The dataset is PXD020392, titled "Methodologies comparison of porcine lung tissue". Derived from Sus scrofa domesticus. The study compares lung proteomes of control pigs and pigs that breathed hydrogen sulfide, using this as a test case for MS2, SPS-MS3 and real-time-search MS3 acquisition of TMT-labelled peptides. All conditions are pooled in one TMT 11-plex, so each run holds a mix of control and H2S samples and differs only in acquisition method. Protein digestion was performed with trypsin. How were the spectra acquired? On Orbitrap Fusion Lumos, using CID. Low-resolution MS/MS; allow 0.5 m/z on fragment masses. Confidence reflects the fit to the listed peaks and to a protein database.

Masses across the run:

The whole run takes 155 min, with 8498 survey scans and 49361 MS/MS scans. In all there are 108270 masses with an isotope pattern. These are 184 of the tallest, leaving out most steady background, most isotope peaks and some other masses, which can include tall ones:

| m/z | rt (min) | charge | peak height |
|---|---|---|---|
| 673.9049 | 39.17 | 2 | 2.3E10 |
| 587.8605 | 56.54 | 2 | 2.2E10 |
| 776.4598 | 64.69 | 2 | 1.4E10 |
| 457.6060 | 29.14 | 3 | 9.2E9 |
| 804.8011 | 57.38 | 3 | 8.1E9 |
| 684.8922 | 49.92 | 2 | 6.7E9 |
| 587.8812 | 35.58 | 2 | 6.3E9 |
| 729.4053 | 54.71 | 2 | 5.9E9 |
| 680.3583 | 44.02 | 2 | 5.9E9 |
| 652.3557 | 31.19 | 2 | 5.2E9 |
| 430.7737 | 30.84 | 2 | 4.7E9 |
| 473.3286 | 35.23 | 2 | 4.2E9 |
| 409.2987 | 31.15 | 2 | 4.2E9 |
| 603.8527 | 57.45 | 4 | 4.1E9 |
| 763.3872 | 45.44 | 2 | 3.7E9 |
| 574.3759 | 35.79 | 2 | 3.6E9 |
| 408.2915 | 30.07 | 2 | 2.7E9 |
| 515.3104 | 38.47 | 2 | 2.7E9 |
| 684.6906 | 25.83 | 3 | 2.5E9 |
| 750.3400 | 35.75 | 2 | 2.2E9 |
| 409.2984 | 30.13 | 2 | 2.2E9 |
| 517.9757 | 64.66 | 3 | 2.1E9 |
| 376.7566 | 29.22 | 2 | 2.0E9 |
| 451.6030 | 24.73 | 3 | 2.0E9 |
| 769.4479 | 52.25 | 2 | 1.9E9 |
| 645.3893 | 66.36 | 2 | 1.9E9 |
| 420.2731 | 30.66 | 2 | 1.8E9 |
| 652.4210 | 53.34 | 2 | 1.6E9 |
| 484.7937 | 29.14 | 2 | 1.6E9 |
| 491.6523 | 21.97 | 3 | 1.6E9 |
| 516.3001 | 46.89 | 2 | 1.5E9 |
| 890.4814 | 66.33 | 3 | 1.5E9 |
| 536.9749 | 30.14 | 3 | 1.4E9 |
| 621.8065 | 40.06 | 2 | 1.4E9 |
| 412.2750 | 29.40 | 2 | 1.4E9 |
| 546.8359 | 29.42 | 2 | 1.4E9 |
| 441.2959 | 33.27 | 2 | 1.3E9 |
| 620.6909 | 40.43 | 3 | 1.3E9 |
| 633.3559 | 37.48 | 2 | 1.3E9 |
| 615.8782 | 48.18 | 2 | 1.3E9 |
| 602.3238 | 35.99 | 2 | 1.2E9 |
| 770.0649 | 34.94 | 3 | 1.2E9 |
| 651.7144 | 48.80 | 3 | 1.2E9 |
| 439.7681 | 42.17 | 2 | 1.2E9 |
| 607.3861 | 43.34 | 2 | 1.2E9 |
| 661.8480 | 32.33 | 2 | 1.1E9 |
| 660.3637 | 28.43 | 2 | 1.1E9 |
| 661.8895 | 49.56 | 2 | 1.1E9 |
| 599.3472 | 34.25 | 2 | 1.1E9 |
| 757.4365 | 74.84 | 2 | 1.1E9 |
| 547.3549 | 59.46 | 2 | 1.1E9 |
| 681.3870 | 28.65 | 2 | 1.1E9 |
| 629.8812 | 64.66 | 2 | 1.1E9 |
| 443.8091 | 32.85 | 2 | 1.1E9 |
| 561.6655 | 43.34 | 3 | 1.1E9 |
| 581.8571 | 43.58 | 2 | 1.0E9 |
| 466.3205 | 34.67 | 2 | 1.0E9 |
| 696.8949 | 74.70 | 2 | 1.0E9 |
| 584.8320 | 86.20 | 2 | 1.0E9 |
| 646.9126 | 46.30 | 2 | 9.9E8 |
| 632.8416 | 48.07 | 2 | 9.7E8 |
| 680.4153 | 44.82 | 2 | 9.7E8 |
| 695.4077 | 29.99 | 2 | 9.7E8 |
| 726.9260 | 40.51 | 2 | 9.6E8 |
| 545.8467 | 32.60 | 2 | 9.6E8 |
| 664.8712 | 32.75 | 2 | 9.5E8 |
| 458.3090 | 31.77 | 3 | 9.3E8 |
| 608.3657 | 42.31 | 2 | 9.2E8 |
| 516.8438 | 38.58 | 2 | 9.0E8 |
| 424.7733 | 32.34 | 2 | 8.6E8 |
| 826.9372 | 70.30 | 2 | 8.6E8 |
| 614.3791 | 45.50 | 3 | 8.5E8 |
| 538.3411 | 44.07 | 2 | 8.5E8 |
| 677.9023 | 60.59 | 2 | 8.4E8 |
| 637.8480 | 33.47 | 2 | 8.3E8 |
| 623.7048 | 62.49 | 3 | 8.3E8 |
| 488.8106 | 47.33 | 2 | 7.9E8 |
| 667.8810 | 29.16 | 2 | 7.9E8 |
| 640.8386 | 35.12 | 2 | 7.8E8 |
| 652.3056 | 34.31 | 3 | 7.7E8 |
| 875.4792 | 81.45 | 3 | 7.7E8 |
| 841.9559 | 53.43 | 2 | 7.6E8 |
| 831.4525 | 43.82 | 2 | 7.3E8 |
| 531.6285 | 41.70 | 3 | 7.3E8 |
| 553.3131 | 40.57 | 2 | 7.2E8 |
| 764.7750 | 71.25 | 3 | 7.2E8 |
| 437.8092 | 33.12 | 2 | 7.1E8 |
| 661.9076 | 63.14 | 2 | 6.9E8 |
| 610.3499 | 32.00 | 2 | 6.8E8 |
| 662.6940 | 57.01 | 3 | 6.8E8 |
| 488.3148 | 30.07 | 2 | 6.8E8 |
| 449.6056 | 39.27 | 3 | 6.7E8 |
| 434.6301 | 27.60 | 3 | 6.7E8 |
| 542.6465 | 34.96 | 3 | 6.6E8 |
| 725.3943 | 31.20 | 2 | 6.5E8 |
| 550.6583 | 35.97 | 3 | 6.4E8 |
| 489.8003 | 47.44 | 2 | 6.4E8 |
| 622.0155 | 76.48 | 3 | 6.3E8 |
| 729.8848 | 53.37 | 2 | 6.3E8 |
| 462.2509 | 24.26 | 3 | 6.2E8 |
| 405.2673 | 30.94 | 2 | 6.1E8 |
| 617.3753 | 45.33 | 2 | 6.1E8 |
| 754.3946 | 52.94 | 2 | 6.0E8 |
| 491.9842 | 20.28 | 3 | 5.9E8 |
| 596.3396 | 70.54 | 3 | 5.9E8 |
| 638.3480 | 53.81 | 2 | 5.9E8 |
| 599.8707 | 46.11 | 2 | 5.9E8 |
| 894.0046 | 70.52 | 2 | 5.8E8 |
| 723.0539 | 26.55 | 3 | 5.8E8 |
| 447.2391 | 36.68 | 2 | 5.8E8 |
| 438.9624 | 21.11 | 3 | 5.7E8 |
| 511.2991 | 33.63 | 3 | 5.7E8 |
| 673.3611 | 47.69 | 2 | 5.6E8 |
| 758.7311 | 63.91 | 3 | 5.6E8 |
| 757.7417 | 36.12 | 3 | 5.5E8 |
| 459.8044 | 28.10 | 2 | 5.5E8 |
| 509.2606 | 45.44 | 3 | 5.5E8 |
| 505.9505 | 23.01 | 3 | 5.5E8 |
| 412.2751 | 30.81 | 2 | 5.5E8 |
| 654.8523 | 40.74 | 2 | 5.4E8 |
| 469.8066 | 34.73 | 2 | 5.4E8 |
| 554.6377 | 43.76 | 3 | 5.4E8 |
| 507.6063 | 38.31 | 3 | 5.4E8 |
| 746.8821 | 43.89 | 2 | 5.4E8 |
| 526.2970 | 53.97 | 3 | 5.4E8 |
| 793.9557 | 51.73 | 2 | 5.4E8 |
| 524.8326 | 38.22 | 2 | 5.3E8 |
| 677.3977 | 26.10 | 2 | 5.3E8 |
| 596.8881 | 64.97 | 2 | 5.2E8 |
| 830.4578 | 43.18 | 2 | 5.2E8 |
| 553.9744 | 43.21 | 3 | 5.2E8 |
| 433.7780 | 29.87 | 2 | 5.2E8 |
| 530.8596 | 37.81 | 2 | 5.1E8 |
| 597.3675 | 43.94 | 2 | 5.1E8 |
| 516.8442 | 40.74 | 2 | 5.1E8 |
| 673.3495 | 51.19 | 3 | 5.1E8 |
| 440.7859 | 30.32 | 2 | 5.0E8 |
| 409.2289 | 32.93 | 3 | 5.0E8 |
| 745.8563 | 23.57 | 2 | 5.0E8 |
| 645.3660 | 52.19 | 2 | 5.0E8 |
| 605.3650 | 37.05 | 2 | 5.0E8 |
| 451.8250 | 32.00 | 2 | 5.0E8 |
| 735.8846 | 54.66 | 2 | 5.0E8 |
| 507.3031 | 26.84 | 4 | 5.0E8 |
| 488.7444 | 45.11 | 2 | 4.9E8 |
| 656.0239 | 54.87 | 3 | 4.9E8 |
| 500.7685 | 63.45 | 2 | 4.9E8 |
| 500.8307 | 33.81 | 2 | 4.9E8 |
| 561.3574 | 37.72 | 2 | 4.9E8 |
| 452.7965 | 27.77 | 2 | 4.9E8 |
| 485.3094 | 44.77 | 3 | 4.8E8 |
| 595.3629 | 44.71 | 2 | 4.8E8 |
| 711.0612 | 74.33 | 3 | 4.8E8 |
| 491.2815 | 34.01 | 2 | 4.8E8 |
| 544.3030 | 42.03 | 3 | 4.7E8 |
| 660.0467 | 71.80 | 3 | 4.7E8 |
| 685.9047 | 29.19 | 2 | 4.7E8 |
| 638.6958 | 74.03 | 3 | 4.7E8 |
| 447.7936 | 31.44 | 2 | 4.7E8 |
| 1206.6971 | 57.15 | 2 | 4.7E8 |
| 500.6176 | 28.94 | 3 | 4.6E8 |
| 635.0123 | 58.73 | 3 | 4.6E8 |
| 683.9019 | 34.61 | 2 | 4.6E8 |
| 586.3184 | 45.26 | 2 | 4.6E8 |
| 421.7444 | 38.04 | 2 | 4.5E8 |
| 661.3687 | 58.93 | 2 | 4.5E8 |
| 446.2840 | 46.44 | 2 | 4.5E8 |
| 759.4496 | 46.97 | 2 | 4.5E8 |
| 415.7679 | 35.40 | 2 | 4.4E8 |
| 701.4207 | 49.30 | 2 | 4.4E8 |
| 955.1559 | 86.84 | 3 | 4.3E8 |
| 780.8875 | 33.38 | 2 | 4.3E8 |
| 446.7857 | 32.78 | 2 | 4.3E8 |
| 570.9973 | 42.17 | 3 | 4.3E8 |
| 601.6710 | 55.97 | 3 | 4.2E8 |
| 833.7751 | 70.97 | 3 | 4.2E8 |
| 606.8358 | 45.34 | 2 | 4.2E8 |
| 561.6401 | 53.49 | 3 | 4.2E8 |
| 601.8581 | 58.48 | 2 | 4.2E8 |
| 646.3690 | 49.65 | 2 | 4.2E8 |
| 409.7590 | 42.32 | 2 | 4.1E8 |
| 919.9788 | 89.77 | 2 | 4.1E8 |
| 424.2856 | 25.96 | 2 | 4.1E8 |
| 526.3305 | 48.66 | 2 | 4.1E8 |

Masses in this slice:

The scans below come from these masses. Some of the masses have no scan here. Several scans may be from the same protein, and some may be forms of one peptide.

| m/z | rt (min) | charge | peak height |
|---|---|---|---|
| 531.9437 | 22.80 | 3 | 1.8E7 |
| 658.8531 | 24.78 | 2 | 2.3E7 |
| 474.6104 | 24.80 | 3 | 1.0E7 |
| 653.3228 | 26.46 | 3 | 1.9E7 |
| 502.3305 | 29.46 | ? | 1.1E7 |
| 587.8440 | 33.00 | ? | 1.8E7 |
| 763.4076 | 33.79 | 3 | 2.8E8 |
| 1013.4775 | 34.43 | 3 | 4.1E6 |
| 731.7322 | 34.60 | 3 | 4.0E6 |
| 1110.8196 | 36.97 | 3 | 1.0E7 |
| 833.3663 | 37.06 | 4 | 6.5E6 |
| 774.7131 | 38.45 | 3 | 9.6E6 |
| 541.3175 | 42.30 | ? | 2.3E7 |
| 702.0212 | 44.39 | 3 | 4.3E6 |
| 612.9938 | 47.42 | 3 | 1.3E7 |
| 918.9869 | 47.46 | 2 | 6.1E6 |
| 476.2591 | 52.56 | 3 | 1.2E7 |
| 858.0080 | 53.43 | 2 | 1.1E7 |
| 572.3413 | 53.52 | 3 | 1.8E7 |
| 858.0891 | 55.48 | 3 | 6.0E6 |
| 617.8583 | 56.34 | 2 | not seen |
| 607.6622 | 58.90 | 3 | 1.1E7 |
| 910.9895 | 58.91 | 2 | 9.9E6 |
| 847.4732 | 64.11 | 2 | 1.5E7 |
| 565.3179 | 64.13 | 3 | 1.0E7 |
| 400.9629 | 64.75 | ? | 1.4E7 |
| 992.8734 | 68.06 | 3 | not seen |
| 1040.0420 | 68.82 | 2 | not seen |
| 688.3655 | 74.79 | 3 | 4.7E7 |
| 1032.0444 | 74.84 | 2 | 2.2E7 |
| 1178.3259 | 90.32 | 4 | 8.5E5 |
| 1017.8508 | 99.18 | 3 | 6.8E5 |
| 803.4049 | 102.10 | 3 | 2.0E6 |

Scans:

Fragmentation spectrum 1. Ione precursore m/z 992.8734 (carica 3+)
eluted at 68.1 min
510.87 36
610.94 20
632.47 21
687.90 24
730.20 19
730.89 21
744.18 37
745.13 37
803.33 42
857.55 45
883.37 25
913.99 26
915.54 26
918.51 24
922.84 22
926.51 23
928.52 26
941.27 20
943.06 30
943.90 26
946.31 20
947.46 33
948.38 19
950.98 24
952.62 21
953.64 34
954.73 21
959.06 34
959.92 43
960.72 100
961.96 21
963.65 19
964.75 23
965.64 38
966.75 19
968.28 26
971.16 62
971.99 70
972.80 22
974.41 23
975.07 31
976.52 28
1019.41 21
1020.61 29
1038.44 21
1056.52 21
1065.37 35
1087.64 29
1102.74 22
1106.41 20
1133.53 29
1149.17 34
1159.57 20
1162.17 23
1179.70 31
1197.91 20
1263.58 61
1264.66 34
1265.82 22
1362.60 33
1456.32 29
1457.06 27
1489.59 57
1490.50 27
Peaks accounted for: 803.33 = y5, 918.51 = y6 +N(+0.98), 1019.41 = y7 +T, 1263.58 = y9 +PF, 632.47 = y9^2+, 1489.59 = y11 +PE, 922.84 = y15^2+, 883.37 = b6, 1020.61 = b7 +H, 510.87 = b7^2+, 1133.53 = b8 +L, 610.94 = b9^2+ +S, 687.90 = b11^2+ +GP, 744.18 = b12^2+ +L, 857.55 = b14^2+ +PE, 1087.64 = b18^2+, 1264.66 = y9 isotope, 1490.50 = y11 isotope
Possible identities:
* (+229.16)-VIPSQEHLSGPLPEPFTN(+0.98)GEIQK(+229.16) (0.90)
From: Na(+)/H(+) exchange regulatory cofactor NHE-RF1 (A0A480M1R3)

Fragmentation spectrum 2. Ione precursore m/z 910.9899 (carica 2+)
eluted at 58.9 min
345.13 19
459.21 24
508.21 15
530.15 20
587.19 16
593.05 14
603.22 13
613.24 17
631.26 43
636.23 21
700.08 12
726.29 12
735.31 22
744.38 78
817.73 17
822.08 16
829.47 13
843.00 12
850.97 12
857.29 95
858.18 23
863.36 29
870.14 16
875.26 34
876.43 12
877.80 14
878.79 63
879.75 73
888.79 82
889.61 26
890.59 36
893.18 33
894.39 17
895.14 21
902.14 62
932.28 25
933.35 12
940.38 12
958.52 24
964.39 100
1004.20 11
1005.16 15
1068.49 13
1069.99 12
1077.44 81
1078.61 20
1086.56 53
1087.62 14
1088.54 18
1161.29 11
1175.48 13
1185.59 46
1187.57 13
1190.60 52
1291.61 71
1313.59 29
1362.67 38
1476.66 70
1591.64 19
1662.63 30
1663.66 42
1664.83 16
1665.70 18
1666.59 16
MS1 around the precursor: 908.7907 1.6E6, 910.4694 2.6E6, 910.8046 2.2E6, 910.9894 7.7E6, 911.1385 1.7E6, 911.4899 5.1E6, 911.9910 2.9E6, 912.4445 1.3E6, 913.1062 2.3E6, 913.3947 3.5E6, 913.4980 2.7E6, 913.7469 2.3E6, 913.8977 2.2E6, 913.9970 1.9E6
Peaks accounted for: 508.21 = y4, 636.23 = y5 +Q, 735.31 = y6 +V, 863.36 = y7 +Q, 964.39 = y8 +T, 1077.44 = y9 +L, 1190.60 = y10 +L, 1291.61 = y11 +T, 1362.67 = y12 +A, 1476.66 = y13 +N, 345.13 = b1 +(+229.16)-D, 459.21 = b2 +N, 530.15 = b3 +A, 631.26 = b4 +T, 744.38 = b5 +L, 857.29 = b6 +L, 958.52 = b7 +T, 1086.56 = b8 +Q, 1185.59 = b9 +V, 1313.59 = b10 +Q, 613.24 = b4-H2O, 726.29 = b5-H2O, 940.38 = b7-H2O, 1068.49 = b8-H2O, 603.22 = a4, 829.47 = a6, 902.14 = parent-H2O^2+, 858.18 = b6 isotope, 1078.61 = y9 isotope, 1087.62 = b8 isotope
Possible identities:
* (+229.16)-DNATLLTQVQTTMR (0.99)
From: Dynactin subunit 2 (DCTN2, A0A5G2QD80)

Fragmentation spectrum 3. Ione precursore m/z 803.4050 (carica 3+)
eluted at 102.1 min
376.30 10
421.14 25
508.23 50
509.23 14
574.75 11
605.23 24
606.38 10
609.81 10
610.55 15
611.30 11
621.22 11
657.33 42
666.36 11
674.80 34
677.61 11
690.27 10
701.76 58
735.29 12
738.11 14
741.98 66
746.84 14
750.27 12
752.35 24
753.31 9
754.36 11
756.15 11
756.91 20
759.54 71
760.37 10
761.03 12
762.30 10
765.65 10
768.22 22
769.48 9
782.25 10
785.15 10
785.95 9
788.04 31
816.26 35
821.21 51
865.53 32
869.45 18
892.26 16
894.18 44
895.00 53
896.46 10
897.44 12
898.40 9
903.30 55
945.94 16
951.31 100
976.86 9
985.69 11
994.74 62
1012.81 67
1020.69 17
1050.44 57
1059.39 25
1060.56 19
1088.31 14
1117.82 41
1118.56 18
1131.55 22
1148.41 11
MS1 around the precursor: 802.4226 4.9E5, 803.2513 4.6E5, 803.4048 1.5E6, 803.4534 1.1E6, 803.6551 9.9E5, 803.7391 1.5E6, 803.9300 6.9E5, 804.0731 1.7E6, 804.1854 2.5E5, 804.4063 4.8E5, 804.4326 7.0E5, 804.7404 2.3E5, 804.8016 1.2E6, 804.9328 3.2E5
Peaks accounted for: 421.14 = y3 +FVR, 508.23 = y4 +S, 621.22 = y5 +L, 768.22 = y6 +F, 897.44 = y7 +E, 892.26 = b6, 1148.41 = b8 +QQ, 610.55 = b9^2+ +A, 674.80 = b10^2+ +E, 821.21 = b12^2+ +YE, 894.18 = b13^2+ +F, 951.31 = b14^2+ +L, 994.74 = b15^2+ +S, 1117.82 = b17^2+ +FV, 1131.55 = b8-NH3, 509.23 = y4 isotope
Possible identities:
* (+229.16)-ESTMTLQQAEYEFLSFVR (0.90)
From: Oligoribonuclease, mitochondrial (REXO2, A0A286ZIZ9)

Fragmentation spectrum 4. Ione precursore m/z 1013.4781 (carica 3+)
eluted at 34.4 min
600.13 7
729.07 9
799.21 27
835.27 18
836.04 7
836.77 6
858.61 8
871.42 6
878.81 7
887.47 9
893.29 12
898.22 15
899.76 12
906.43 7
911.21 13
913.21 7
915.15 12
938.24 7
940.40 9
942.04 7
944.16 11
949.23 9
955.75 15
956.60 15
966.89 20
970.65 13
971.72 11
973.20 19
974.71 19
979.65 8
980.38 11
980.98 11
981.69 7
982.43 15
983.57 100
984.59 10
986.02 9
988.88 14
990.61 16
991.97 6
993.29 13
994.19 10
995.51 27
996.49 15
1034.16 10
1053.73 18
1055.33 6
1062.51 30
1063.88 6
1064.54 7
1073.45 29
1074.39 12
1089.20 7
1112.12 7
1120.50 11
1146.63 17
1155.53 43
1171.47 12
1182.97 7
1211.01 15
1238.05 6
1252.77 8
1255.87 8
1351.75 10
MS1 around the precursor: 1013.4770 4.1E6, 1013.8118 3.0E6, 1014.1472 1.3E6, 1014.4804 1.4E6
Peaks accounted for: 799.21 = y7, 835.27 = y13^2+, 899.76 = y14^2+ +Q, 983.57 = y16^2+ +PA, 1034.16 = y17^2+ +T, 1062.51 = y18^2+ +G, 1155.53 = y20^2+ +GE, 970.65 = y27^3+, 600.13 = b7, 729.07 = b8 +E, 915.15 = b10 +GE, 1073.45 = b12 +GT, 1120.50 = b21^2+, 1055.33 = b12-H2O, 1074.39 = b12 isotope
Possible identities:
* (+42.01)-SSSGPAAEGEGTPAQPASEK(+229.16)EPEM(+15.99)PGPR (0.90)
From: Protein DEK (DEK, A0A0B8RT07)

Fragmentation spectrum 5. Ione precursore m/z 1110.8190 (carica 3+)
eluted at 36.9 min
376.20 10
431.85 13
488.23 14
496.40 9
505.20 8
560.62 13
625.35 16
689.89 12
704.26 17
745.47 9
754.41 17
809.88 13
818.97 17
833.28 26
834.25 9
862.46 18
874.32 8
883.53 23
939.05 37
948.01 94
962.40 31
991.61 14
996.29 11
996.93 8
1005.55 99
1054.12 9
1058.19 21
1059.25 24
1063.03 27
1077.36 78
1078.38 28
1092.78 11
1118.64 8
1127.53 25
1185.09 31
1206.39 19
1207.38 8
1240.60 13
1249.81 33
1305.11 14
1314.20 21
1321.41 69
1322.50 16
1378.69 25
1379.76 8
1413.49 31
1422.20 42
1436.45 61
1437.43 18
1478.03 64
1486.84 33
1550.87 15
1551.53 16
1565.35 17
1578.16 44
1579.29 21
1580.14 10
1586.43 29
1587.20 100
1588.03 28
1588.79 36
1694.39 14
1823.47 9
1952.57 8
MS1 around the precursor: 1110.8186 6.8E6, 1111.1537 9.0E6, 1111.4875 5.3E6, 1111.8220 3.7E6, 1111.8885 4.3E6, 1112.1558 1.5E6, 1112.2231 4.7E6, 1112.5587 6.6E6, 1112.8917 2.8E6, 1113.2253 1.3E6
Peaks accounted for: 376.20 = y1 +K(+229.16), 505.20 = y2 +E, 862.46 = y3 +K(+229.16), 431.85 = y3^2+, 991.61 = y4 +E, 496.40 = y4^2+, 625.35 = y6^2+ +EE, 1378.69 = y7 +E, 689.89 = y7^2+, 754.41 = y8^2+ +E, 818.97 = y9^2+ +E, 883.53 = y10^2+ +E, 948.01 = y11^2+ +E, 1005.55 = y12^2+ +D, 1063.03 = y13^2+ +D, 1127.53 = y14^2+ +E, 1185.09 = y15^2+ +D, 1314.20 = y17^2+ +EE, 1422.20 = y19^2+ +SE, 1486.84 = y20^2+ +E, 488.23 = b2 +(+229.16)-EE, 704.26 = b4 +SE, 833.28 = b5 +E, 962.40 = b6 +E, 1077.36 = b7 +D, 1206.39 = b8 +E, 1321.41 = b9 +D, 1436.45 = b10 +D, 1823.47 = b13 +EEE, 1952.57 = b14 +E, 1413.49 = b19^2+, 1478.03 = b20^2+ +E, 874.32 = y10-H2O^2+, 939.05 = y11-H2O^2+, 1054.12 = y13-H2O^2+, 1118.64 = y14-H2O^2+, 1240.60 = y16-H2O^2+, 1305.11 = y17-H2O^2+, 996.93 = y12-NH3^2+ or y12-H2O^2+, 1249.81 = y16^2+ or y6, 834.25 = b5 isotope, 1078.38 = b7 isotope, 1207.38 = b8 isotope, 1322.50 = b9 isotope, 1379.76 = y7 isotope, 1437.43 = b10 isotope
Possible identities:
* (+229.16)-EESEEEDEDDEEEEEEEEK(+229.16)EK(+229.16) (0.99)
From: Protein DEK (DEK, A0A0B8RT07)

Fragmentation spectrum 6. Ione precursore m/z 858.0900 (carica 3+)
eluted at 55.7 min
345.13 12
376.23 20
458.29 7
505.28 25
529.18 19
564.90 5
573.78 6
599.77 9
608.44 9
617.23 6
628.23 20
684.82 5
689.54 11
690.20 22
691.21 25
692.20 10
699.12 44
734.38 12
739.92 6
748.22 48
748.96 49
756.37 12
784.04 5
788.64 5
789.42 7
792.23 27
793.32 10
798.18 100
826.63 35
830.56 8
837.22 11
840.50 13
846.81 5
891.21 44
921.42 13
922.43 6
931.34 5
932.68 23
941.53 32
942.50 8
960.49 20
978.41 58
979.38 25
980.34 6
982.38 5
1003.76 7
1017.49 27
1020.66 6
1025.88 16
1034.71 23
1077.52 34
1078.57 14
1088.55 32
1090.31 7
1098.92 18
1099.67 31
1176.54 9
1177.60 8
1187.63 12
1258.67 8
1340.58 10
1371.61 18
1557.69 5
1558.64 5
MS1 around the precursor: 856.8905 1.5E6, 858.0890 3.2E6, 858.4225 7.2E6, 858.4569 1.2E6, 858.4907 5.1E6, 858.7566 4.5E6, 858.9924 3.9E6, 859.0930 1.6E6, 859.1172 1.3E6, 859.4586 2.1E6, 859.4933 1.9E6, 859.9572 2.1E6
Peaks accounted for: 376.23 = y1 +K(+229.16), 505.28 = y2 +E, 691.21 = y3 +W, 792.23 = y4 +T, 921.42 = y5 +E, 978.41 = y6 +G, 1077.52 = y7 +V, 1176.54 = y8 +V, 931.34 = b6, 573.78 = b9^2+ +GGT, 617.23 = b10^2+ +S, 699.12 = b11^2+ +Y, 748.22 = b12^2+ +V, 798.18 = b13^2+ +V, 826.63 = b14^2+ +G, 891.21 = b15^2+ +E, 941.53 = b16^2+ +T, 1034.71 = b17^2+ +W, 1098.92 = b18^2+ +E, 784.04 = y12-H2O^2+, 564.90 = b9-H2O^2+, 608.44 = b10-H2O^2+, 1017.49 = a8, 1025.88 = b17-H2O^2+ or b17-NH3^2+, 692.20 = y3 isotope, 793.32 = y4 isotope, 922.43 = y5 isotope, 979.38 = y6 isotope, 1078.57 = y7 isotope, 1177.60 = y8 isotope
Possible identities:
* (+229.16)-C(+57.02)FDHAAGGTSYVVGETWEK(+229.16) (0.99)
From: Fibronectin (A0A4X1ULS9)

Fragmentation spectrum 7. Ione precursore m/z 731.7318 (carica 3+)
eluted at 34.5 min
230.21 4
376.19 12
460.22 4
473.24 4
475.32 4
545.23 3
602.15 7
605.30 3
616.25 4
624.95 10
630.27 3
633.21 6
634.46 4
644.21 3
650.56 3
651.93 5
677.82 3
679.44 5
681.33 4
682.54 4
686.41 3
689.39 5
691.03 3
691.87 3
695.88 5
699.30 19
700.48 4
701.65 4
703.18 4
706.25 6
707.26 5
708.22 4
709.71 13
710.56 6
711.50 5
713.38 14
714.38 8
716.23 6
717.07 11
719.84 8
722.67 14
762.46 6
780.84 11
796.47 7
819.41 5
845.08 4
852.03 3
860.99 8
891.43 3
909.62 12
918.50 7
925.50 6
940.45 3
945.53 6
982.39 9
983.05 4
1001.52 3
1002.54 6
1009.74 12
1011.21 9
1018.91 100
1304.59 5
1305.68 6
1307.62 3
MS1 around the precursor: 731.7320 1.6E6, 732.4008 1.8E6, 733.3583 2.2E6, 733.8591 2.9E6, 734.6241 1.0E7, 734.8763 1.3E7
Peaks accounted for: 376.19 = y1 +K(+229.16), 762.46 = y4 +EQE, 891.43 = y5 +E, 624.95 = y6^2+ +K(+229.16), 689.39 = y7^2+ +E, 796.47 = y9^2+ +TL, 860.99 = y10^2+ +E, 925.50 = y11^2+ +E, 602.15 = b3 +(+229.16)-NEE, 703.18 = b4 +T, 945.53 = b6 +LE, 651.93 = b7^2+ +K(+229.16), 780.84 = b9^2+ +EE, 845.08 = b10^2+ +Q, 909.62 = b11^2+ +E
Possible identities:
* (+229.16)-NEETLEK(+229.16)EEQEK(+229.16) (0.99)
From: Small ribosomal subunit protein mS25 (MRPS25, A0A8D1FBS2)

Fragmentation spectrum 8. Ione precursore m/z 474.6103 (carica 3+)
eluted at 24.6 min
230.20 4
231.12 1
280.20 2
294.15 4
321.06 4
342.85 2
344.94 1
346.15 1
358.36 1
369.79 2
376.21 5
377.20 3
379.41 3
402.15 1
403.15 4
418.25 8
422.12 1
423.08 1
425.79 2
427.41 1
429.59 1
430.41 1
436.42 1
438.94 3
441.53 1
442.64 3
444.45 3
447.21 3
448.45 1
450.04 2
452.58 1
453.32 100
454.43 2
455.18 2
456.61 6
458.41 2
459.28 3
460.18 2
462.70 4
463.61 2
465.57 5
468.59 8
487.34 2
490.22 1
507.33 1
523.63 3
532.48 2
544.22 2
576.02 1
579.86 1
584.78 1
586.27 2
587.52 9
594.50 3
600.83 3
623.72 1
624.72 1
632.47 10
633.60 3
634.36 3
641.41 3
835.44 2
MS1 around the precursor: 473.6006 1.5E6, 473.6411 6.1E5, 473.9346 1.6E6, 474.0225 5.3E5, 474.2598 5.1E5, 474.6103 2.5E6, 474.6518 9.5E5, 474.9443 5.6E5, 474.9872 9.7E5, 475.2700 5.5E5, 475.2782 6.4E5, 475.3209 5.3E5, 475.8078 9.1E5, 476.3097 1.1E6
Peaks accounted for: no ion series assigned
Possible identities: no reliable match

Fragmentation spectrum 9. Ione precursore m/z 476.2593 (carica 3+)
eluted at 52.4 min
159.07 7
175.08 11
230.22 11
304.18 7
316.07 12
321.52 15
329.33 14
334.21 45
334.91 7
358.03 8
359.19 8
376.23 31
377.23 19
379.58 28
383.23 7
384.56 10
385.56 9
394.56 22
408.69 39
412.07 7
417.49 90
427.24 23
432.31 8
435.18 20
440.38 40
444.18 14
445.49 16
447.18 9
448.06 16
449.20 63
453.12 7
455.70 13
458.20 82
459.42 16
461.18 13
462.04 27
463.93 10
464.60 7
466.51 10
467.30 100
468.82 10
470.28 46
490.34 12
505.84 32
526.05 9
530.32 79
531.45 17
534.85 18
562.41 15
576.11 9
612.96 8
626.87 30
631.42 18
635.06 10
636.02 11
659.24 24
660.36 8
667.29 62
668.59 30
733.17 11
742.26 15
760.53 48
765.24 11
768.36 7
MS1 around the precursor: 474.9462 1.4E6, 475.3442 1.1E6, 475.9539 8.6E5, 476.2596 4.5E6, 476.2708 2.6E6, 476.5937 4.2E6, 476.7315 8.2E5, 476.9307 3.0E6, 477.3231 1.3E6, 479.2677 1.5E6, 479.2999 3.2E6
Peaks accounted for: 175.08 = y1 +R, 304.18 = y2 +E, 417.49 = y3 +L, 530.32 = y4 +L, 667.29 = y5 +H, 334.21 = y5^2+, 768.36 = y6 +T, 384.56 = y6^2+, 534.85 = y8^2+ +NW, 659.24 = b3 +(+229.16)-ENW, 760.53 = b4 +T, 449.20 = b5^2+ +H, 505.84 = b6^2+ +L, 562.41 = b7^2+ +L, 626.87 = b8^2+ +E, 440.38 = b5-H2O^2+, 631.42 = a3, 470.28 = parent-H2O^3+, 159.07 = W immonium, 531.45 = y4 isotope, 660.36 = b3 isotope
Possible identities:
* (+229.16)-ENWTHLLER (0.99)
From: Aminopeptidase (A0A8D0V019)

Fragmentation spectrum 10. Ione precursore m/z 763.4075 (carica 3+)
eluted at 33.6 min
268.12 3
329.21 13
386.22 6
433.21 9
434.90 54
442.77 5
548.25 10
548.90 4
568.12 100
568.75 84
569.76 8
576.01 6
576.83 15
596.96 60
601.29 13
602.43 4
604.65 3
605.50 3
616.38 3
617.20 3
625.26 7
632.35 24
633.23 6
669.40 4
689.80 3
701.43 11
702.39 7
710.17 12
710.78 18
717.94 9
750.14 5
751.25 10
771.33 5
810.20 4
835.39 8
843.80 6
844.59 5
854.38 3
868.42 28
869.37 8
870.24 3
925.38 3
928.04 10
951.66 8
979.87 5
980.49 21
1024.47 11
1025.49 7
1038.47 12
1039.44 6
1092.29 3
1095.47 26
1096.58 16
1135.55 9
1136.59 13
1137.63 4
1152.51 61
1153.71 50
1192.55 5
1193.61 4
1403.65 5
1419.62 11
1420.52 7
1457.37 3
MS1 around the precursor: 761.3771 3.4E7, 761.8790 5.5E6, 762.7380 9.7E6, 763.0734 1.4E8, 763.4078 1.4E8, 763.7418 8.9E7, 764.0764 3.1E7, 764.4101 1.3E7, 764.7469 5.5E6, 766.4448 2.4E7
Peaks accounted for: 433.21 = y2 +GK(+229.16), 601.29 = y4 +PA, 771.33 = y6 +P(+15.99)G, 386.22 = y6^2+, 442.77 = y7^2+ +I, 1038.47 = y9 +PG, 1135.55 = y10 +P, 568.75 = y10^2+, 1192.55 = y11 +G, 596.96 = y11^2+, 810.20 = y15^2+, 669.40 = b5, 868.42 = b7-H2O, 835.39 = b16-H2O^2+, 602.43 = y4 isotope, 869.37 = b7-H2O isotope, 1039.44 = y9 isotope, 1193.61 = y11 isotope
Possible identities:
* (+229.16)-GDIGPC(+57.02)GPP(+15.99)GPPGIP(+15.99)GPAGK(+229.16) (0.20)
* (+229.16)-GDIGPC(+57.02)GPP(+15.99)GPP(+15.99)GIPGPAGK(+229.16) (0.15)
* none of these (0.65)
These differ only in where the modification sits.
From: Pulmonary surfactant-associated protein D (SFTPD, Q9N1X4), if the peptide is right

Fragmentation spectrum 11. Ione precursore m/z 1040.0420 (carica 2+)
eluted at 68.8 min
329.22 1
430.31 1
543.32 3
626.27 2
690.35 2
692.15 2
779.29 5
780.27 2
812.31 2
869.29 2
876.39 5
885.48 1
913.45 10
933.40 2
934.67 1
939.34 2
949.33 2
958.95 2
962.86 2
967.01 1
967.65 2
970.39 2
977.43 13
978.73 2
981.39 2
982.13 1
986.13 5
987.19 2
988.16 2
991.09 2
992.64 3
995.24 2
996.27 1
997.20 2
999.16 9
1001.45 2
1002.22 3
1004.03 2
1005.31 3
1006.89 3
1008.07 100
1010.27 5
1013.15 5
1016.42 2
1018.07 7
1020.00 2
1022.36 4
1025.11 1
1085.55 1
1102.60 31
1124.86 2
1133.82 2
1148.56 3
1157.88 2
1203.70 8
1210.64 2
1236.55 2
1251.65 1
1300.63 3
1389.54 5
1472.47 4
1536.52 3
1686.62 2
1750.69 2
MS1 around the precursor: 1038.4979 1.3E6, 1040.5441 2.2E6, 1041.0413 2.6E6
Peaks accounted for: 779.29 = y7, 1005.31 = y9 +PE, 1102.60 = y10 +P, 1389.54 = y12 +WT, 1536.52 = y13 +M(+15.99), 1750.69 = y15 +TI, 543.32 = b3 +(+229.16)-VTI, 876.39 = b5 +M(+15.99)W, 977.43 = b6 +T, 1300.63 = b9 +PPE, 780.27 = y7 isotope
Possible identities:
* (+229.16)-VTIM(+15.99)WTPPESPVTGYR (0.99)
From: Fibronectin (A0A4X1ULS9)

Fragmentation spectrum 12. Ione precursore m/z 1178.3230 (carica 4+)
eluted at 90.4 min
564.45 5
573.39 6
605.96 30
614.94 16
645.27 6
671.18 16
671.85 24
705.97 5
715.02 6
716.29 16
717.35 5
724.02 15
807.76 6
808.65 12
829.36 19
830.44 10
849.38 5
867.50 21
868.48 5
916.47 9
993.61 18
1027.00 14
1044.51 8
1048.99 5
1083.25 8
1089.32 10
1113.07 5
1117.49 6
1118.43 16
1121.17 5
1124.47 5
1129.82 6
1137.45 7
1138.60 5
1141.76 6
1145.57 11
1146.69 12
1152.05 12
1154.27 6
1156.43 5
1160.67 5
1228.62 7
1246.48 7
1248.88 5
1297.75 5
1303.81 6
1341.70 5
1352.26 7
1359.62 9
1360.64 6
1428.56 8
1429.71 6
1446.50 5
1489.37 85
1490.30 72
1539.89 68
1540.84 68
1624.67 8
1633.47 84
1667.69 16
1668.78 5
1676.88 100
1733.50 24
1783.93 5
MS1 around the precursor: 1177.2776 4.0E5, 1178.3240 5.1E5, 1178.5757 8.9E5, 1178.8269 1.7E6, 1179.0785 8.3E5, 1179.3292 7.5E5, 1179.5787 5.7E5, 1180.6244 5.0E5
Peaks accounted for: 1146.69 = y9, 1152.05 = y19^2+, 1489.37 = y25^2+, 1539.89 = y26^2+ +T, 1027.00 = y26^3+, 645.27 = b4, 716.29 = b5 +A, 829.36 = b6 +L, 916.47 = b7 +S, 1044.51 = b8 +Q, 1145.57 = b9 +T, 1246.48 = b10 +T, 1359.62 = b11 +I, 724.02 = b12^2+ +S, 867.50 = b14^2+ +WT, 1228.62 = b10-H2O, 1341.70 = b11-H2O, 1667.69 = y28-NH3^2+ or y28-H2O^2+, 717.35 = b5 isotope, 830.44 = b6 isotope, 1360.64 = b11 isotope
Possible identities:
* (+229.16)-TGQEALSQTTISWTPFQESSEYIISC(+57.02)HPVGIDEEPLQFR (0.90)
From: Fibronectin (A0A4X1ULS9)

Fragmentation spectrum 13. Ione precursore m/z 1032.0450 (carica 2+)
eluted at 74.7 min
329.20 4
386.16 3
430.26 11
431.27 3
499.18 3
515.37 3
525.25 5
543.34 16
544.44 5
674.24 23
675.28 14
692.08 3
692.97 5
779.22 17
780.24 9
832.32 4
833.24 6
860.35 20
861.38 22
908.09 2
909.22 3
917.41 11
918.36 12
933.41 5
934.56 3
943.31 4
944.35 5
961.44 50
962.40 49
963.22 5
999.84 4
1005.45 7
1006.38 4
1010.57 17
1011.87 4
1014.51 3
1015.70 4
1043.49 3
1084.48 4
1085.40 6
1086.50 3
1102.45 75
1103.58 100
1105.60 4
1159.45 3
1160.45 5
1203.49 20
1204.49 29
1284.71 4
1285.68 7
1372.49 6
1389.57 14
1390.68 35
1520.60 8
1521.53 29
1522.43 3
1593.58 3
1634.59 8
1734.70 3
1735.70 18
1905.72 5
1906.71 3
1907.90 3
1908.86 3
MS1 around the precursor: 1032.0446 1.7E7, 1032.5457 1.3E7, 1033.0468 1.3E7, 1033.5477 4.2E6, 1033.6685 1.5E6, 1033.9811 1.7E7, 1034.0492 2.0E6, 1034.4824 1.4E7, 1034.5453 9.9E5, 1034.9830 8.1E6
Compared with scan 11, this peptide measures about 15.99 Da lighter. The peaks in common include that scan's b3, y7, y9, y10 and y12. Shifted by that mass: scan 11's b5 to 860.35, b6 to 961.44, b9 to 1284.71, y13 to 1520.60, y15 to 1734.70.
Peaks accounted for: 779.22 = y7, 1005.45 = y9 +PE, 1102.45 = y10 +P, 1203.49 = y11 +T, 1389.57 = y12 +W, 1520.60 = y13 +M, 1734.70 = y15 +TI, 329.20 = b1 +(+229.16)-V, 430.26 = b2 +T, 543.34 = b3 +I, 860.35 = b5 +MW, 961.44 = b6 +T, 1284.71 = b9 +PPE, 1084.48 = y10-H2O, 1085.40 = y10-NH3, 1372.49 = y12-NH3, 525.25 = b3-H2O, 943.31 = b6-H2O, 515.37 = a3, 832.32 = a5, 933.41 = a6, 674.24 = b4 or y6-H2O, 431.27 = b2 isotope, 544.44 = b3 isotope, 780.24 = y7 isotope, 1006.38 = y9 isotope, 1086.50 = y10-NH3 isotope
Possible identities:
* (+229.16)-VTIMWTPPESPVTGYR (0.99)
From: Fibronectin (A0A4X1ULS9)

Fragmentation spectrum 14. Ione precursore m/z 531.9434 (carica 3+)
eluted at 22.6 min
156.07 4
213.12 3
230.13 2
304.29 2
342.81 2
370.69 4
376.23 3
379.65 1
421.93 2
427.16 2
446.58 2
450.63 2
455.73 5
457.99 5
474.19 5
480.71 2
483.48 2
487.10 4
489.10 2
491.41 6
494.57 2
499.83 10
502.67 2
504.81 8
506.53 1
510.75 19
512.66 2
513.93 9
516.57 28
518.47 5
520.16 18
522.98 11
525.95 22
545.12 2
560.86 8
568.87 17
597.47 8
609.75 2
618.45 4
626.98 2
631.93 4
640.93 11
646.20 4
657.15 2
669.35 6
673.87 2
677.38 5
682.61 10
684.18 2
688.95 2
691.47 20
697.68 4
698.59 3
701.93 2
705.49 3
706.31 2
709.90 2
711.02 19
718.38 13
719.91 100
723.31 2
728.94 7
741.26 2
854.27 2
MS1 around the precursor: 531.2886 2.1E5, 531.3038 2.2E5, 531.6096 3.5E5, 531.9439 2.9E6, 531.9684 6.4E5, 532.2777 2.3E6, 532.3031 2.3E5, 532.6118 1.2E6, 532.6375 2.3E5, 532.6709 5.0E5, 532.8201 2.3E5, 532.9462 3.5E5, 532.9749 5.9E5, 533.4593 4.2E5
Peaks accounted for: 156.07 = y1 +H, 213.12 = y2 +G, 684.18 = y7, 342.81 = y7^2+, 741.26 = y8 +G, 455.73 = b7^2+, 568.87 = b9^2+ +PE, 597.47 = b10^2+ +G, 640.93 = b11^2+ +S, 691.47 = b12^2+ +T, 719.91 = b13^2+ +G, 682.61 = b12-H2O^2+, 711.02 = b13-H2O^2+, 525.95 = parent-H2O^3+
Possible identities:
* (+229.16)-RPGAELGPEGSTGH (0.99)
From: Fibronectin (A0A4X1ULS9)

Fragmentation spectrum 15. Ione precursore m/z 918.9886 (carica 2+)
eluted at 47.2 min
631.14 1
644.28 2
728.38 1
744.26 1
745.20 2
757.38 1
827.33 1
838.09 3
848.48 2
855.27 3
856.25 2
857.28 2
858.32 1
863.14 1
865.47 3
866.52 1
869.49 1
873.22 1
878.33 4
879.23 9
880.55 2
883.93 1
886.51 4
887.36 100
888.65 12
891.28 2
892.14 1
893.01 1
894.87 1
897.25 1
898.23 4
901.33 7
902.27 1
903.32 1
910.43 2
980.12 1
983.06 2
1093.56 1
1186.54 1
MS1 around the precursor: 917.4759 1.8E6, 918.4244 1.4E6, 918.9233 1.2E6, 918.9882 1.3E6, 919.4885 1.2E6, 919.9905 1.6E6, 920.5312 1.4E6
Peaks accounted for: 879.23 = y7
Possible identities:
* (+229.16)-DNATLLTQVQTTM(+15.99)R (0.90)
From: Dynactin subunit 2 (DCTN2, A0A5G2QD80)

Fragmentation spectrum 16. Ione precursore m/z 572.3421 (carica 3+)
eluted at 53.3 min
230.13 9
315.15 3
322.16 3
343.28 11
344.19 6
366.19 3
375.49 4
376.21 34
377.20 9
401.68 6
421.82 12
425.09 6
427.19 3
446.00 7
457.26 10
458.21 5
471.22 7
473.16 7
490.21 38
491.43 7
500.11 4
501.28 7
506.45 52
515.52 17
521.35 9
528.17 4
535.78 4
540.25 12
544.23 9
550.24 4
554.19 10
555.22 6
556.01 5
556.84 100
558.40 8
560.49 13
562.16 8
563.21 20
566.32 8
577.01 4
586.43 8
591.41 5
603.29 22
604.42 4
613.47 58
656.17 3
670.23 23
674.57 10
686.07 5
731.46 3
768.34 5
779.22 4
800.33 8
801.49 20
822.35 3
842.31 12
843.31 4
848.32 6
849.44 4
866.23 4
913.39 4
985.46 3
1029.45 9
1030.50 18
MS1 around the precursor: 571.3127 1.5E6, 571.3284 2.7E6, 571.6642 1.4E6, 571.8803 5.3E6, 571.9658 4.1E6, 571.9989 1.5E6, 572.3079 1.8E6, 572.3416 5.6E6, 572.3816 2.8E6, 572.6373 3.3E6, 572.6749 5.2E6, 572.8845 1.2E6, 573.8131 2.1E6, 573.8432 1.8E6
Peaks accounted for: 376.21 = y1 +K(+229.16), 490.21 = y2 +N, 603.29 = y3 +I, 674.57 = y4 +A, 1029.45 = y8, 515.52 = y8^2+, 842.31 = b6, 421.82 = b6^2+, 913.39 = b7 +A, 457.26 = b7^2+, 521.35 = b8^2+ +Q, 556.84 = b9^2+ +A, 613.47 = b10^2+ +I, 473.16 = y2-NH3, 377.20 = y1 isotope, 843.31 = b6 isotope
Possible identities:
* (+229.16)-EEVVGVAQAINK(+229.16) (0.99)
From: Phosphodiesterase (A0A480M202)

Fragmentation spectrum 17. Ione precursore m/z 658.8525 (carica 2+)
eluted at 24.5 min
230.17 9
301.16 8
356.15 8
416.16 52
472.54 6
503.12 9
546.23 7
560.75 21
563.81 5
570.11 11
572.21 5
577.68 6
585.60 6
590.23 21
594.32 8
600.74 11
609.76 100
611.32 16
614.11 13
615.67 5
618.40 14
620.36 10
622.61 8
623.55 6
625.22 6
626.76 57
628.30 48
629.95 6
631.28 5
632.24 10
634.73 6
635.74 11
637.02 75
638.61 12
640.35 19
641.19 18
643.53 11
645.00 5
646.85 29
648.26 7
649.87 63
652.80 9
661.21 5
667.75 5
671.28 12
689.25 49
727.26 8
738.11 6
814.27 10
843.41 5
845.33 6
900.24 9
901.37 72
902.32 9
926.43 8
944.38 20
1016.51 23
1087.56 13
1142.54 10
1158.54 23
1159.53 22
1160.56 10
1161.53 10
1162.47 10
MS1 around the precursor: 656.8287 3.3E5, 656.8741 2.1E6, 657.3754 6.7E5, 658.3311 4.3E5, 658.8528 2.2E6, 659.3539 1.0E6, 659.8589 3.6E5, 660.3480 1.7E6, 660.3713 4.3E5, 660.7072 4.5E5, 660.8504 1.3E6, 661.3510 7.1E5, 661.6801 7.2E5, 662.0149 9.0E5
Peaks accounted for: 628.30 = y6, 727.26 = y7 +V, 814.27 = y8 +S, 901.37 = y9 +S, 1016.51 = y10 +D, 301.16 = b1 +(+229.16)-A, 416.16 = b2 +D, 503.12 = b3 +S, 590.23 = b4 +S, 689.25 = b5 +V, 843.41 = b7 +PG, 944.38 = b8 +T, 1142.54 = b10 +PT, 356.15 = y3-NH3, 572.21 = b4-H2O, 671.28 = b5-H2O, 926.43 = b8-H2O, 649.87 = parent-H2O^2+, 902.32 = y9 isotope
Possible identities:
* (+229.16)-ADSSVPGTPTR (0.99)
From: Phosphodiesterase (A0A480M202)

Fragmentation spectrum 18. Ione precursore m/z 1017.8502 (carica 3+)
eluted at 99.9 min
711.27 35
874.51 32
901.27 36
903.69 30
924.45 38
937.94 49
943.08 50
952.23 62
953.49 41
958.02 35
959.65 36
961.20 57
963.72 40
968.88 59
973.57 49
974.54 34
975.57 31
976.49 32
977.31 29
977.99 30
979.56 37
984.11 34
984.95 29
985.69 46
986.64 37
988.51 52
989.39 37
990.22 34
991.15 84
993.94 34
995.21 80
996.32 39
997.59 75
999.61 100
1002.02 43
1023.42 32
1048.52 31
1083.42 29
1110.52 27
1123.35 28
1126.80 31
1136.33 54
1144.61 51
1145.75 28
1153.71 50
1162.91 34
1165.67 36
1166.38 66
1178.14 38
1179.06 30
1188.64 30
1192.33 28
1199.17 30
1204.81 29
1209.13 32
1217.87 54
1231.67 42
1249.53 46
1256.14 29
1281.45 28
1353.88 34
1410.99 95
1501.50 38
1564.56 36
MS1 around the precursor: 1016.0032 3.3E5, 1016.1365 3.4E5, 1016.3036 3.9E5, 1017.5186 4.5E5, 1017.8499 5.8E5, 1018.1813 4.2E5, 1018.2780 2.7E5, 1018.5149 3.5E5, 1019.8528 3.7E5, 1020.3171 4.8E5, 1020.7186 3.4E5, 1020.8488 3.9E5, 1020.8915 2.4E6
Peaks accounted for: 711.27 = y6, 952.23 = y8 +IQ, 1166.38 = y10 +TI, 1281.45 = y11 +D, 1501.50 = y13 +GY, 1136.33 = b8, 1249.53 = b9 +L, 993.94 = b16^2+, 1410.99 = b23^2+
Possible identities:
* (+229.16)-GNFWSSDILSTIGYDTIIQHLNN(+0.98)GR (0.55)
* (+229.16)-GNFWSSDILSTIGYDTIIQHLN(+0.98)NGR (0.10)
* none of these (0.35)
These differ only in where the modification sits.
From: Proline-serine-threonine phosphatase interacting protein 2 (PSTPIP2, A0A8D0ZQL8), if the peptide is right

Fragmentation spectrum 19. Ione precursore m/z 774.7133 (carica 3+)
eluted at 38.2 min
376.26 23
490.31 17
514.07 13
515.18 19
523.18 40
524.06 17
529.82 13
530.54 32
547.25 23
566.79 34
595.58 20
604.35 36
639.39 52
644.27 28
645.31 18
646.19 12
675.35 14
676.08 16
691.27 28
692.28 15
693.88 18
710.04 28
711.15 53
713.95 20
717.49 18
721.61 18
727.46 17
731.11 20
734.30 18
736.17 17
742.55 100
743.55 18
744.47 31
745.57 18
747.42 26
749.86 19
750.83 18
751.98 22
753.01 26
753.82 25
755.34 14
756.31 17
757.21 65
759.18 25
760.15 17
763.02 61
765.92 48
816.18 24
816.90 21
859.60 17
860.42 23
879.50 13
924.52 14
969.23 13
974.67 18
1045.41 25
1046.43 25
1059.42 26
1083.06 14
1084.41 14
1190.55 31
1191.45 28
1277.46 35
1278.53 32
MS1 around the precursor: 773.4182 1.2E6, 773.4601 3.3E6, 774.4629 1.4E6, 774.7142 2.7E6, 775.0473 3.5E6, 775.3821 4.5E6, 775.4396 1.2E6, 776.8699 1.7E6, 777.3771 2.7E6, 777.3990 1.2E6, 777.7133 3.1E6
Peaks accounted for: 376.26 = y1 +K(+229.16), 490.31 = y2 +N, 547.25 = y3 +G, 604.35 = y4 +G, 691.27 = y5 +S, 1045.41 = y9, 523.18 = y9^2+, 566.79 = y10^2+ +S, 1059.42 = b8, 1190.55 = b9 +M, 1277.46 = b10 +S, 639.39 = b10^2+, 816.18 = b14^2+, 879.50 = b16-H2O^2+, 692.28 = y5 isotope, 1191.45 = b9 isotope, 1278.53 = b10 isotope
Possible identities:
* (+229.16)-AQVSDEEAMSPEGASGGNK(+229.16) (0.99)
From: Sialophorin (A0A8D1L0F1)

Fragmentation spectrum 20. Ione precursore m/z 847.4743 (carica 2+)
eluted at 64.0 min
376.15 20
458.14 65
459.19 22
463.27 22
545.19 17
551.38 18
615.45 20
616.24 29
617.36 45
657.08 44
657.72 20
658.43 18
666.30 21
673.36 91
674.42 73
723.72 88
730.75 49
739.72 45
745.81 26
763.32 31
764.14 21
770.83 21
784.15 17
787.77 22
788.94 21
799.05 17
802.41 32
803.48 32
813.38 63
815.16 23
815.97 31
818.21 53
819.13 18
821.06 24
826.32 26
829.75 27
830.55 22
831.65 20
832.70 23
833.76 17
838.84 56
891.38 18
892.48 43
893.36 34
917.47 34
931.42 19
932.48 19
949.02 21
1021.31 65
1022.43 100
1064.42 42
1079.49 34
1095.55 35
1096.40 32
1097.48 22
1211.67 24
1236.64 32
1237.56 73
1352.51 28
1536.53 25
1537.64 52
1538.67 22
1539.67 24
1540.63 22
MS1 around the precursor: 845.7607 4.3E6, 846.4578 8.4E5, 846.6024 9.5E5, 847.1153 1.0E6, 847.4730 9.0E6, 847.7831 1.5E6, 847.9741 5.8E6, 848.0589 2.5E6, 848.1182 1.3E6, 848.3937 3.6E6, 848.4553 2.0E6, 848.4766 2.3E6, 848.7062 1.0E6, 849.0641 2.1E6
Peaks accounted for: 376.15 = y1 +K(+229.16), 463.27 = y2 +S, 673.36 = y4 +PL, 802.41 = y5 +E, 931.42 = y6 +E, 1236.64 = y9 +SAF, 458.14 = b2 +(+229.16)-LD, 545.19 = b3 +S, 616.24 = b4 +A, 763.32 = b5 +F, 892.48 = b6 +E, 1021.31 = b7 +E, 838.84 = parent-H2O^2+, 459.19 = b2 isotope
Possible identities:
* (+229.16)-LDSAFEEPLSK(+229.16) (0.99)
From: Matrix metalloproteinase-9 (MMP9, A0A8D1V1A7)

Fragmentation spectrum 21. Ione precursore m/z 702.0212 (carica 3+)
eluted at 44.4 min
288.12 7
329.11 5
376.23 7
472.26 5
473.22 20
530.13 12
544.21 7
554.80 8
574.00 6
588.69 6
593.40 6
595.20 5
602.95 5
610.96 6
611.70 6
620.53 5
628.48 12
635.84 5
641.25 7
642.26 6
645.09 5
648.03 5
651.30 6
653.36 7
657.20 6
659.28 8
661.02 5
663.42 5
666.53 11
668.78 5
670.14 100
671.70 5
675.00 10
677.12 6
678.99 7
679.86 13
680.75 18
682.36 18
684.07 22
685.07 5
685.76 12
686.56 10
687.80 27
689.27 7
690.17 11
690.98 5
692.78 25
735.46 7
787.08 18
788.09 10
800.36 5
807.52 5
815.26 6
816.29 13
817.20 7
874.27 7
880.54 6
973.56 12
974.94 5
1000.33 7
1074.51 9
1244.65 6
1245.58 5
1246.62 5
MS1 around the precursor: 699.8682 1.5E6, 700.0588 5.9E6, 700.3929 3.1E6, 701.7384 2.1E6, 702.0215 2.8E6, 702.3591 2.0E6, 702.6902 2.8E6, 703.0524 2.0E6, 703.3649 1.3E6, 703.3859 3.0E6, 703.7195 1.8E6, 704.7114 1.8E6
Peaks accounted for: 376.23 = y1 +K(+229.16), 473.22 = y2 +P, 530.13 = y3 +G, 659.28 = y4 +E, 800.36 = y13^2+, 815.26 = b5, 1000.33 = b7 +NA, 816.29 = b13^2+, 641.25 = y4-H2O, 628.48 = b9-H2O^2+, 685.76 = b10-H2O^2+ or y11-H2O^2+
Possible identities:
* (+229.16)-QM(+15.99)PNVNASWDGEGPK(+229.16) (0.99)
From: Dihydrolipoamide acetyltransferase component of pyruvate dehydrogenase complex (A0A8D1H897)

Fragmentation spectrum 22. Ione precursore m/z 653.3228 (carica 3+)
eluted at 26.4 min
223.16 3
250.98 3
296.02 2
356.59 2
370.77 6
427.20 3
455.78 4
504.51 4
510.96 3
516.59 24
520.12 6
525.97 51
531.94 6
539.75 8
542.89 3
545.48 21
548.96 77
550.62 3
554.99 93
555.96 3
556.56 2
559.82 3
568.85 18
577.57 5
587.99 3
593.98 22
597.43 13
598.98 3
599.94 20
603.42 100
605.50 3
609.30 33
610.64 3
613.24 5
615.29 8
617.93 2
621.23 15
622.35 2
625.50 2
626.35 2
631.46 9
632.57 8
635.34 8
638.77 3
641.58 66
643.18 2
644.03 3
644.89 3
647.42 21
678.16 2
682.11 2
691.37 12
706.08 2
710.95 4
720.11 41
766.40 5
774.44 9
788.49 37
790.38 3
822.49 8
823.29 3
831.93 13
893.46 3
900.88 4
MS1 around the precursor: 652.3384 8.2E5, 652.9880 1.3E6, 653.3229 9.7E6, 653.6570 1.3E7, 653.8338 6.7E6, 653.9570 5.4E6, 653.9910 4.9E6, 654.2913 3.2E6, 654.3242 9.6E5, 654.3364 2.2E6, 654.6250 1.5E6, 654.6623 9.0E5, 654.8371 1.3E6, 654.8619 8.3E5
Against scan 14, the neutral mass is about 364.14 Da heavier. Recurring here: that scan's b9^2+, b10^2+, b12^2+ and b13^2+. Moved by the same mass: scan 14's y1 to 520.12 (y4 here).
Peaks accounted for: 296.02 = y2 +YN, 520.12 = y4 +HS, 678.16 = y6 +TG, 822.49 = y8 +GS, 568.85 = b9^2+, 597.43 = b10^2+ +G, 691.37 = b12^2+ +ST, 720.11 = b13^2+ +G, 788.49 = b14^2+ +H, 525.97 = b14^3+, 831.93 = b15^2+ +S, 554.99 = b15^3+, 893.46 = b7-NH3, 609.30 = b16^3+ or y12^2+, 647.42 = parent-H2O^3+
Possible identities:
* (+229.16)-RPGAELGPEGSTGHSYN (0.99)
From: Fibronectin (A0A4X1ULS9)

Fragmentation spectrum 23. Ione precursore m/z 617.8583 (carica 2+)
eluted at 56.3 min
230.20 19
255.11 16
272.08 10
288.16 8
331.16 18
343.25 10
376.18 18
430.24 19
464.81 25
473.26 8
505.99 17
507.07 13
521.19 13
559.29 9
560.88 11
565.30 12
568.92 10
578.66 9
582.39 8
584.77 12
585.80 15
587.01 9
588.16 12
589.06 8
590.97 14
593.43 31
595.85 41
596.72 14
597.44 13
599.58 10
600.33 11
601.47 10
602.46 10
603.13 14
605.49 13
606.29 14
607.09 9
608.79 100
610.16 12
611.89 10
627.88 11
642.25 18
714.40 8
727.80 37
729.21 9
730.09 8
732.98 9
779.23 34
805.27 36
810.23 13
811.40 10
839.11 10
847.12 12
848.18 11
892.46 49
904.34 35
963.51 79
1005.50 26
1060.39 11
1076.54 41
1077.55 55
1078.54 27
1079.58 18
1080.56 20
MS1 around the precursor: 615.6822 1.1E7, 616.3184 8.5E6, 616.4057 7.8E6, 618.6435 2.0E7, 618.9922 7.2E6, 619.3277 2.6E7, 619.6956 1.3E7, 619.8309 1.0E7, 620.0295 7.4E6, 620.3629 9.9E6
Peaks accounted for: 272.08 = y2 +PR, 343.25 = y3 +A, 642.25 = y5 +WI, 805.27 = y6 +Y, 904.34 = y7 +V, 331.16 = b1 +(+229.16)-T, 430.24 = b2 +V, 593.43 = b3 +Y, 779.23 = b4 +W, 892.46 = b5 +I, 963.51 = b6 +A, 1060.39 = b7 +P, 255.11 = y2-NH3, 565.30 = a3, 608.79 = parent-H2O^2+
Possible identities:
* (+229.16)-TVYWIAPR (0.99)
From: Fibronectin (A0A4X1ULS9)

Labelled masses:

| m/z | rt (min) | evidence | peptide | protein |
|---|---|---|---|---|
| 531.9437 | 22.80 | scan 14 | (+229.16)-RPGAELGPEGSTGH | Fibronectin (A0A4X1ULS9) |
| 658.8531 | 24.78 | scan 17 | (+229.16)-ADSSVPGTPTR | Phosphodiesterase (A0A480M202) |
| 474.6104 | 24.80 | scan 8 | unassigned | - |
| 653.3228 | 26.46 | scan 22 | (+229.16)-RPGAELGPEGSTGHSYN | Fibronectin (A0A4X1ULS9) |
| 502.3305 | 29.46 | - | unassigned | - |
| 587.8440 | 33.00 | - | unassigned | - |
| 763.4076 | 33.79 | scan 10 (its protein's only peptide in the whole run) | (+229.16)-GDIGPC(+57.02)GPP(+15.99)GPPGIP(+15.99)GPAGK(+229.16) (only a guess) | SFTPD, if the peptide is right (rests on one peptide) |
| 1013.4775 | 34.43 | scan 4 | (+42.01)-SSSGPAAEGEGTPAQPASEK(+229.16)EPEM(+15.99)PGPR | DEK |
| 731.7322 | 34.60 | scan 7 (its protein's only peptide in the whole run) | (+229.16)-NEETLEK(+229.16)EEQEK(+229.16) | MRPS25 (rests on one peptide) |
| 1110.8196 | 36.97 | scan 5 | (+229.16)-EESEEEDEDDEEEEEEEEK(+229.16)EK(+229.16) | DEK |
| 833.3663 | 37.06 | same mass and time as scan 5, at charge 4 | (+229.16)-EESEEEDEDDEEEEEEEEK(+229.16)EK(+229.16) | DEK |
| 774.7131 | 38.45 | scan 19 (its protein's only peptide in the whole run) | (+229.16)-AQVSDEEAMSPEGASGGNK(+229.16) | Sialophorin (A0A8D1L0F1) (rests on one peptide) |
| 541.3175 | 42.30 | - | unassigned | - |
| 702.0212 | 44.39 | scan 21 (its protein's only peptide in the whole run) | (+229.16)-QM(+15.99)PNVNASWDGEGPK(+229.16) | Dihydrolipoamide acetyltransferase component of pyruvate dehydrogenase complex (A0A8D1H897) (rests on one peptide) |
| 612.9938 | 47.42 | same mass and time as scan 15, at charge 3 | (+229.16)-DNATLLTQVQTTM(+15.99)R | DCTN2 |
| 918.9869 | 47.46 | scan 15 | (+229.16)-DNATLLTQVQTTM(+15.99)R | DCTN2 |
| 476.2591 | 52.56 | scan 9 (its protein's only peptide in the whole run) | (+229.16)-ENWTHLLER | Aminopeptidase (A0A8D0V019) (rests on one peptide) |
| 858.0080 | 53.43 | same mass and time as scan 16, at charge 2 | (+229.16)-EEVVGVAQAINK(+229.16) | Phosphodiesterase (A0A480M202) |
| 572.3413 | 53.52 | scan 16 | (+229.16)-EEVVGVAQAINK(+229.16) | Phosphodiesterase (A0A480M202) |
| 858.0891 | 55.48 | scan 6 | (+229.16)-C(+57.02)FDHAAGGTSYVVGETWEK(+229.16) | Fibronectin (A0A4X1ULS9) |
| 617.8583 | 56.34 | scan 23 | (+229.16)-TVYWIAPR | Fibronectin (A0A4X1ULS9) |
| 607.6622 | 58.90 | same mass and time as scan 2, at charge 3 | (+229.16)-DNATLLTQVQTTMR | DCTN2 |
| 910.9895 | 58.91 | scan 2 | (+229.16)-DNATLLTQVQTTMR | DCTN2 |
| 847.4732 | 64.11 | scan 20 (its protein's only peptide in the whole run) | (+229.16)-LDSAFEEPLSK(+229.16) | MMP9 (rests on one peptide) |
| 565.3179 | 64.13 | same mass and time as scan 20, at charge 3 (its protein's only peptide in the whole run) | (+229.16)-LDSAFEEPLSK(+229.16) | MMP9 (rests on one peptide) |
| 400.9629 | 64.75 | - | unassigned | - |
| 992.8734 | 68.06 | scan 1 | (+229.16)-VIPSQEHLSGPLPEPFTN(+0.98)GEIQK(+229.16) | Na(+)/H(+) exchange regulatory cofactor NHE-RF1 (A0A480M1R3) |
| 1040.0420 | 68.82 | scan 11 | (+229.16)-VTIM(+15.99)WTPPESPVTGYR | Fibronectin (A0A4X1ULS9) |
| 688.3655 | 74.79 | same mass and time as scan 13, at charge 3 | (+229.16)-VTIMWTPPESPVTGYR | Fibronectin (A0A4X1ULS9) |
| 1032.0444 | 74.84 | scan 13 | (+229.16)-VTIMWTPPESPVTGYR | Fibronectin (A0A4X1ULS9) |
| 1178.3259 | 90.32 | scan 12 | (+229.16)-TGQEALSQTTISWTPFQESSEYIISC(+57.02)HPVGIDEEPLQFR | Fibronectin (A0A4X1ULS9) |
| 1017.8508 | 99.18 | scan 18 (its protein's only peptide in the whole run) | (+229.16)-GNFWSSDILSTIGYDTIIQHLNN(+0.98)GR (uncertain) | PSTPIP2, if the peptide is right (rests on one peptide) |
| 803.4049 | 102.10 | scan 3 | (+229.16)-ESTMTLQQAEYEFLSFVR | REXO2 |

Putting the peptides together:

- Scans 4 and 5: 2 peptides of Protein DEK (DEK, A0A0B8RT07). These scans cover residues 2-50 of its 375 residues.
- Scans 6, 11, 12, 13, 14, 22 and 23: 6 peptides of Fibronectin (A0A4X1ULS9). These scans cover residues 183-201, 921-936, 1373-1380, 2104-2142 and 2328-2344 of its 2379 residues.
- Scans 16 and 17: 2 peptides of Phosphodiesterase (A0A480M202). These scans cover residues 79-89 and 266-277 of its 865 residues.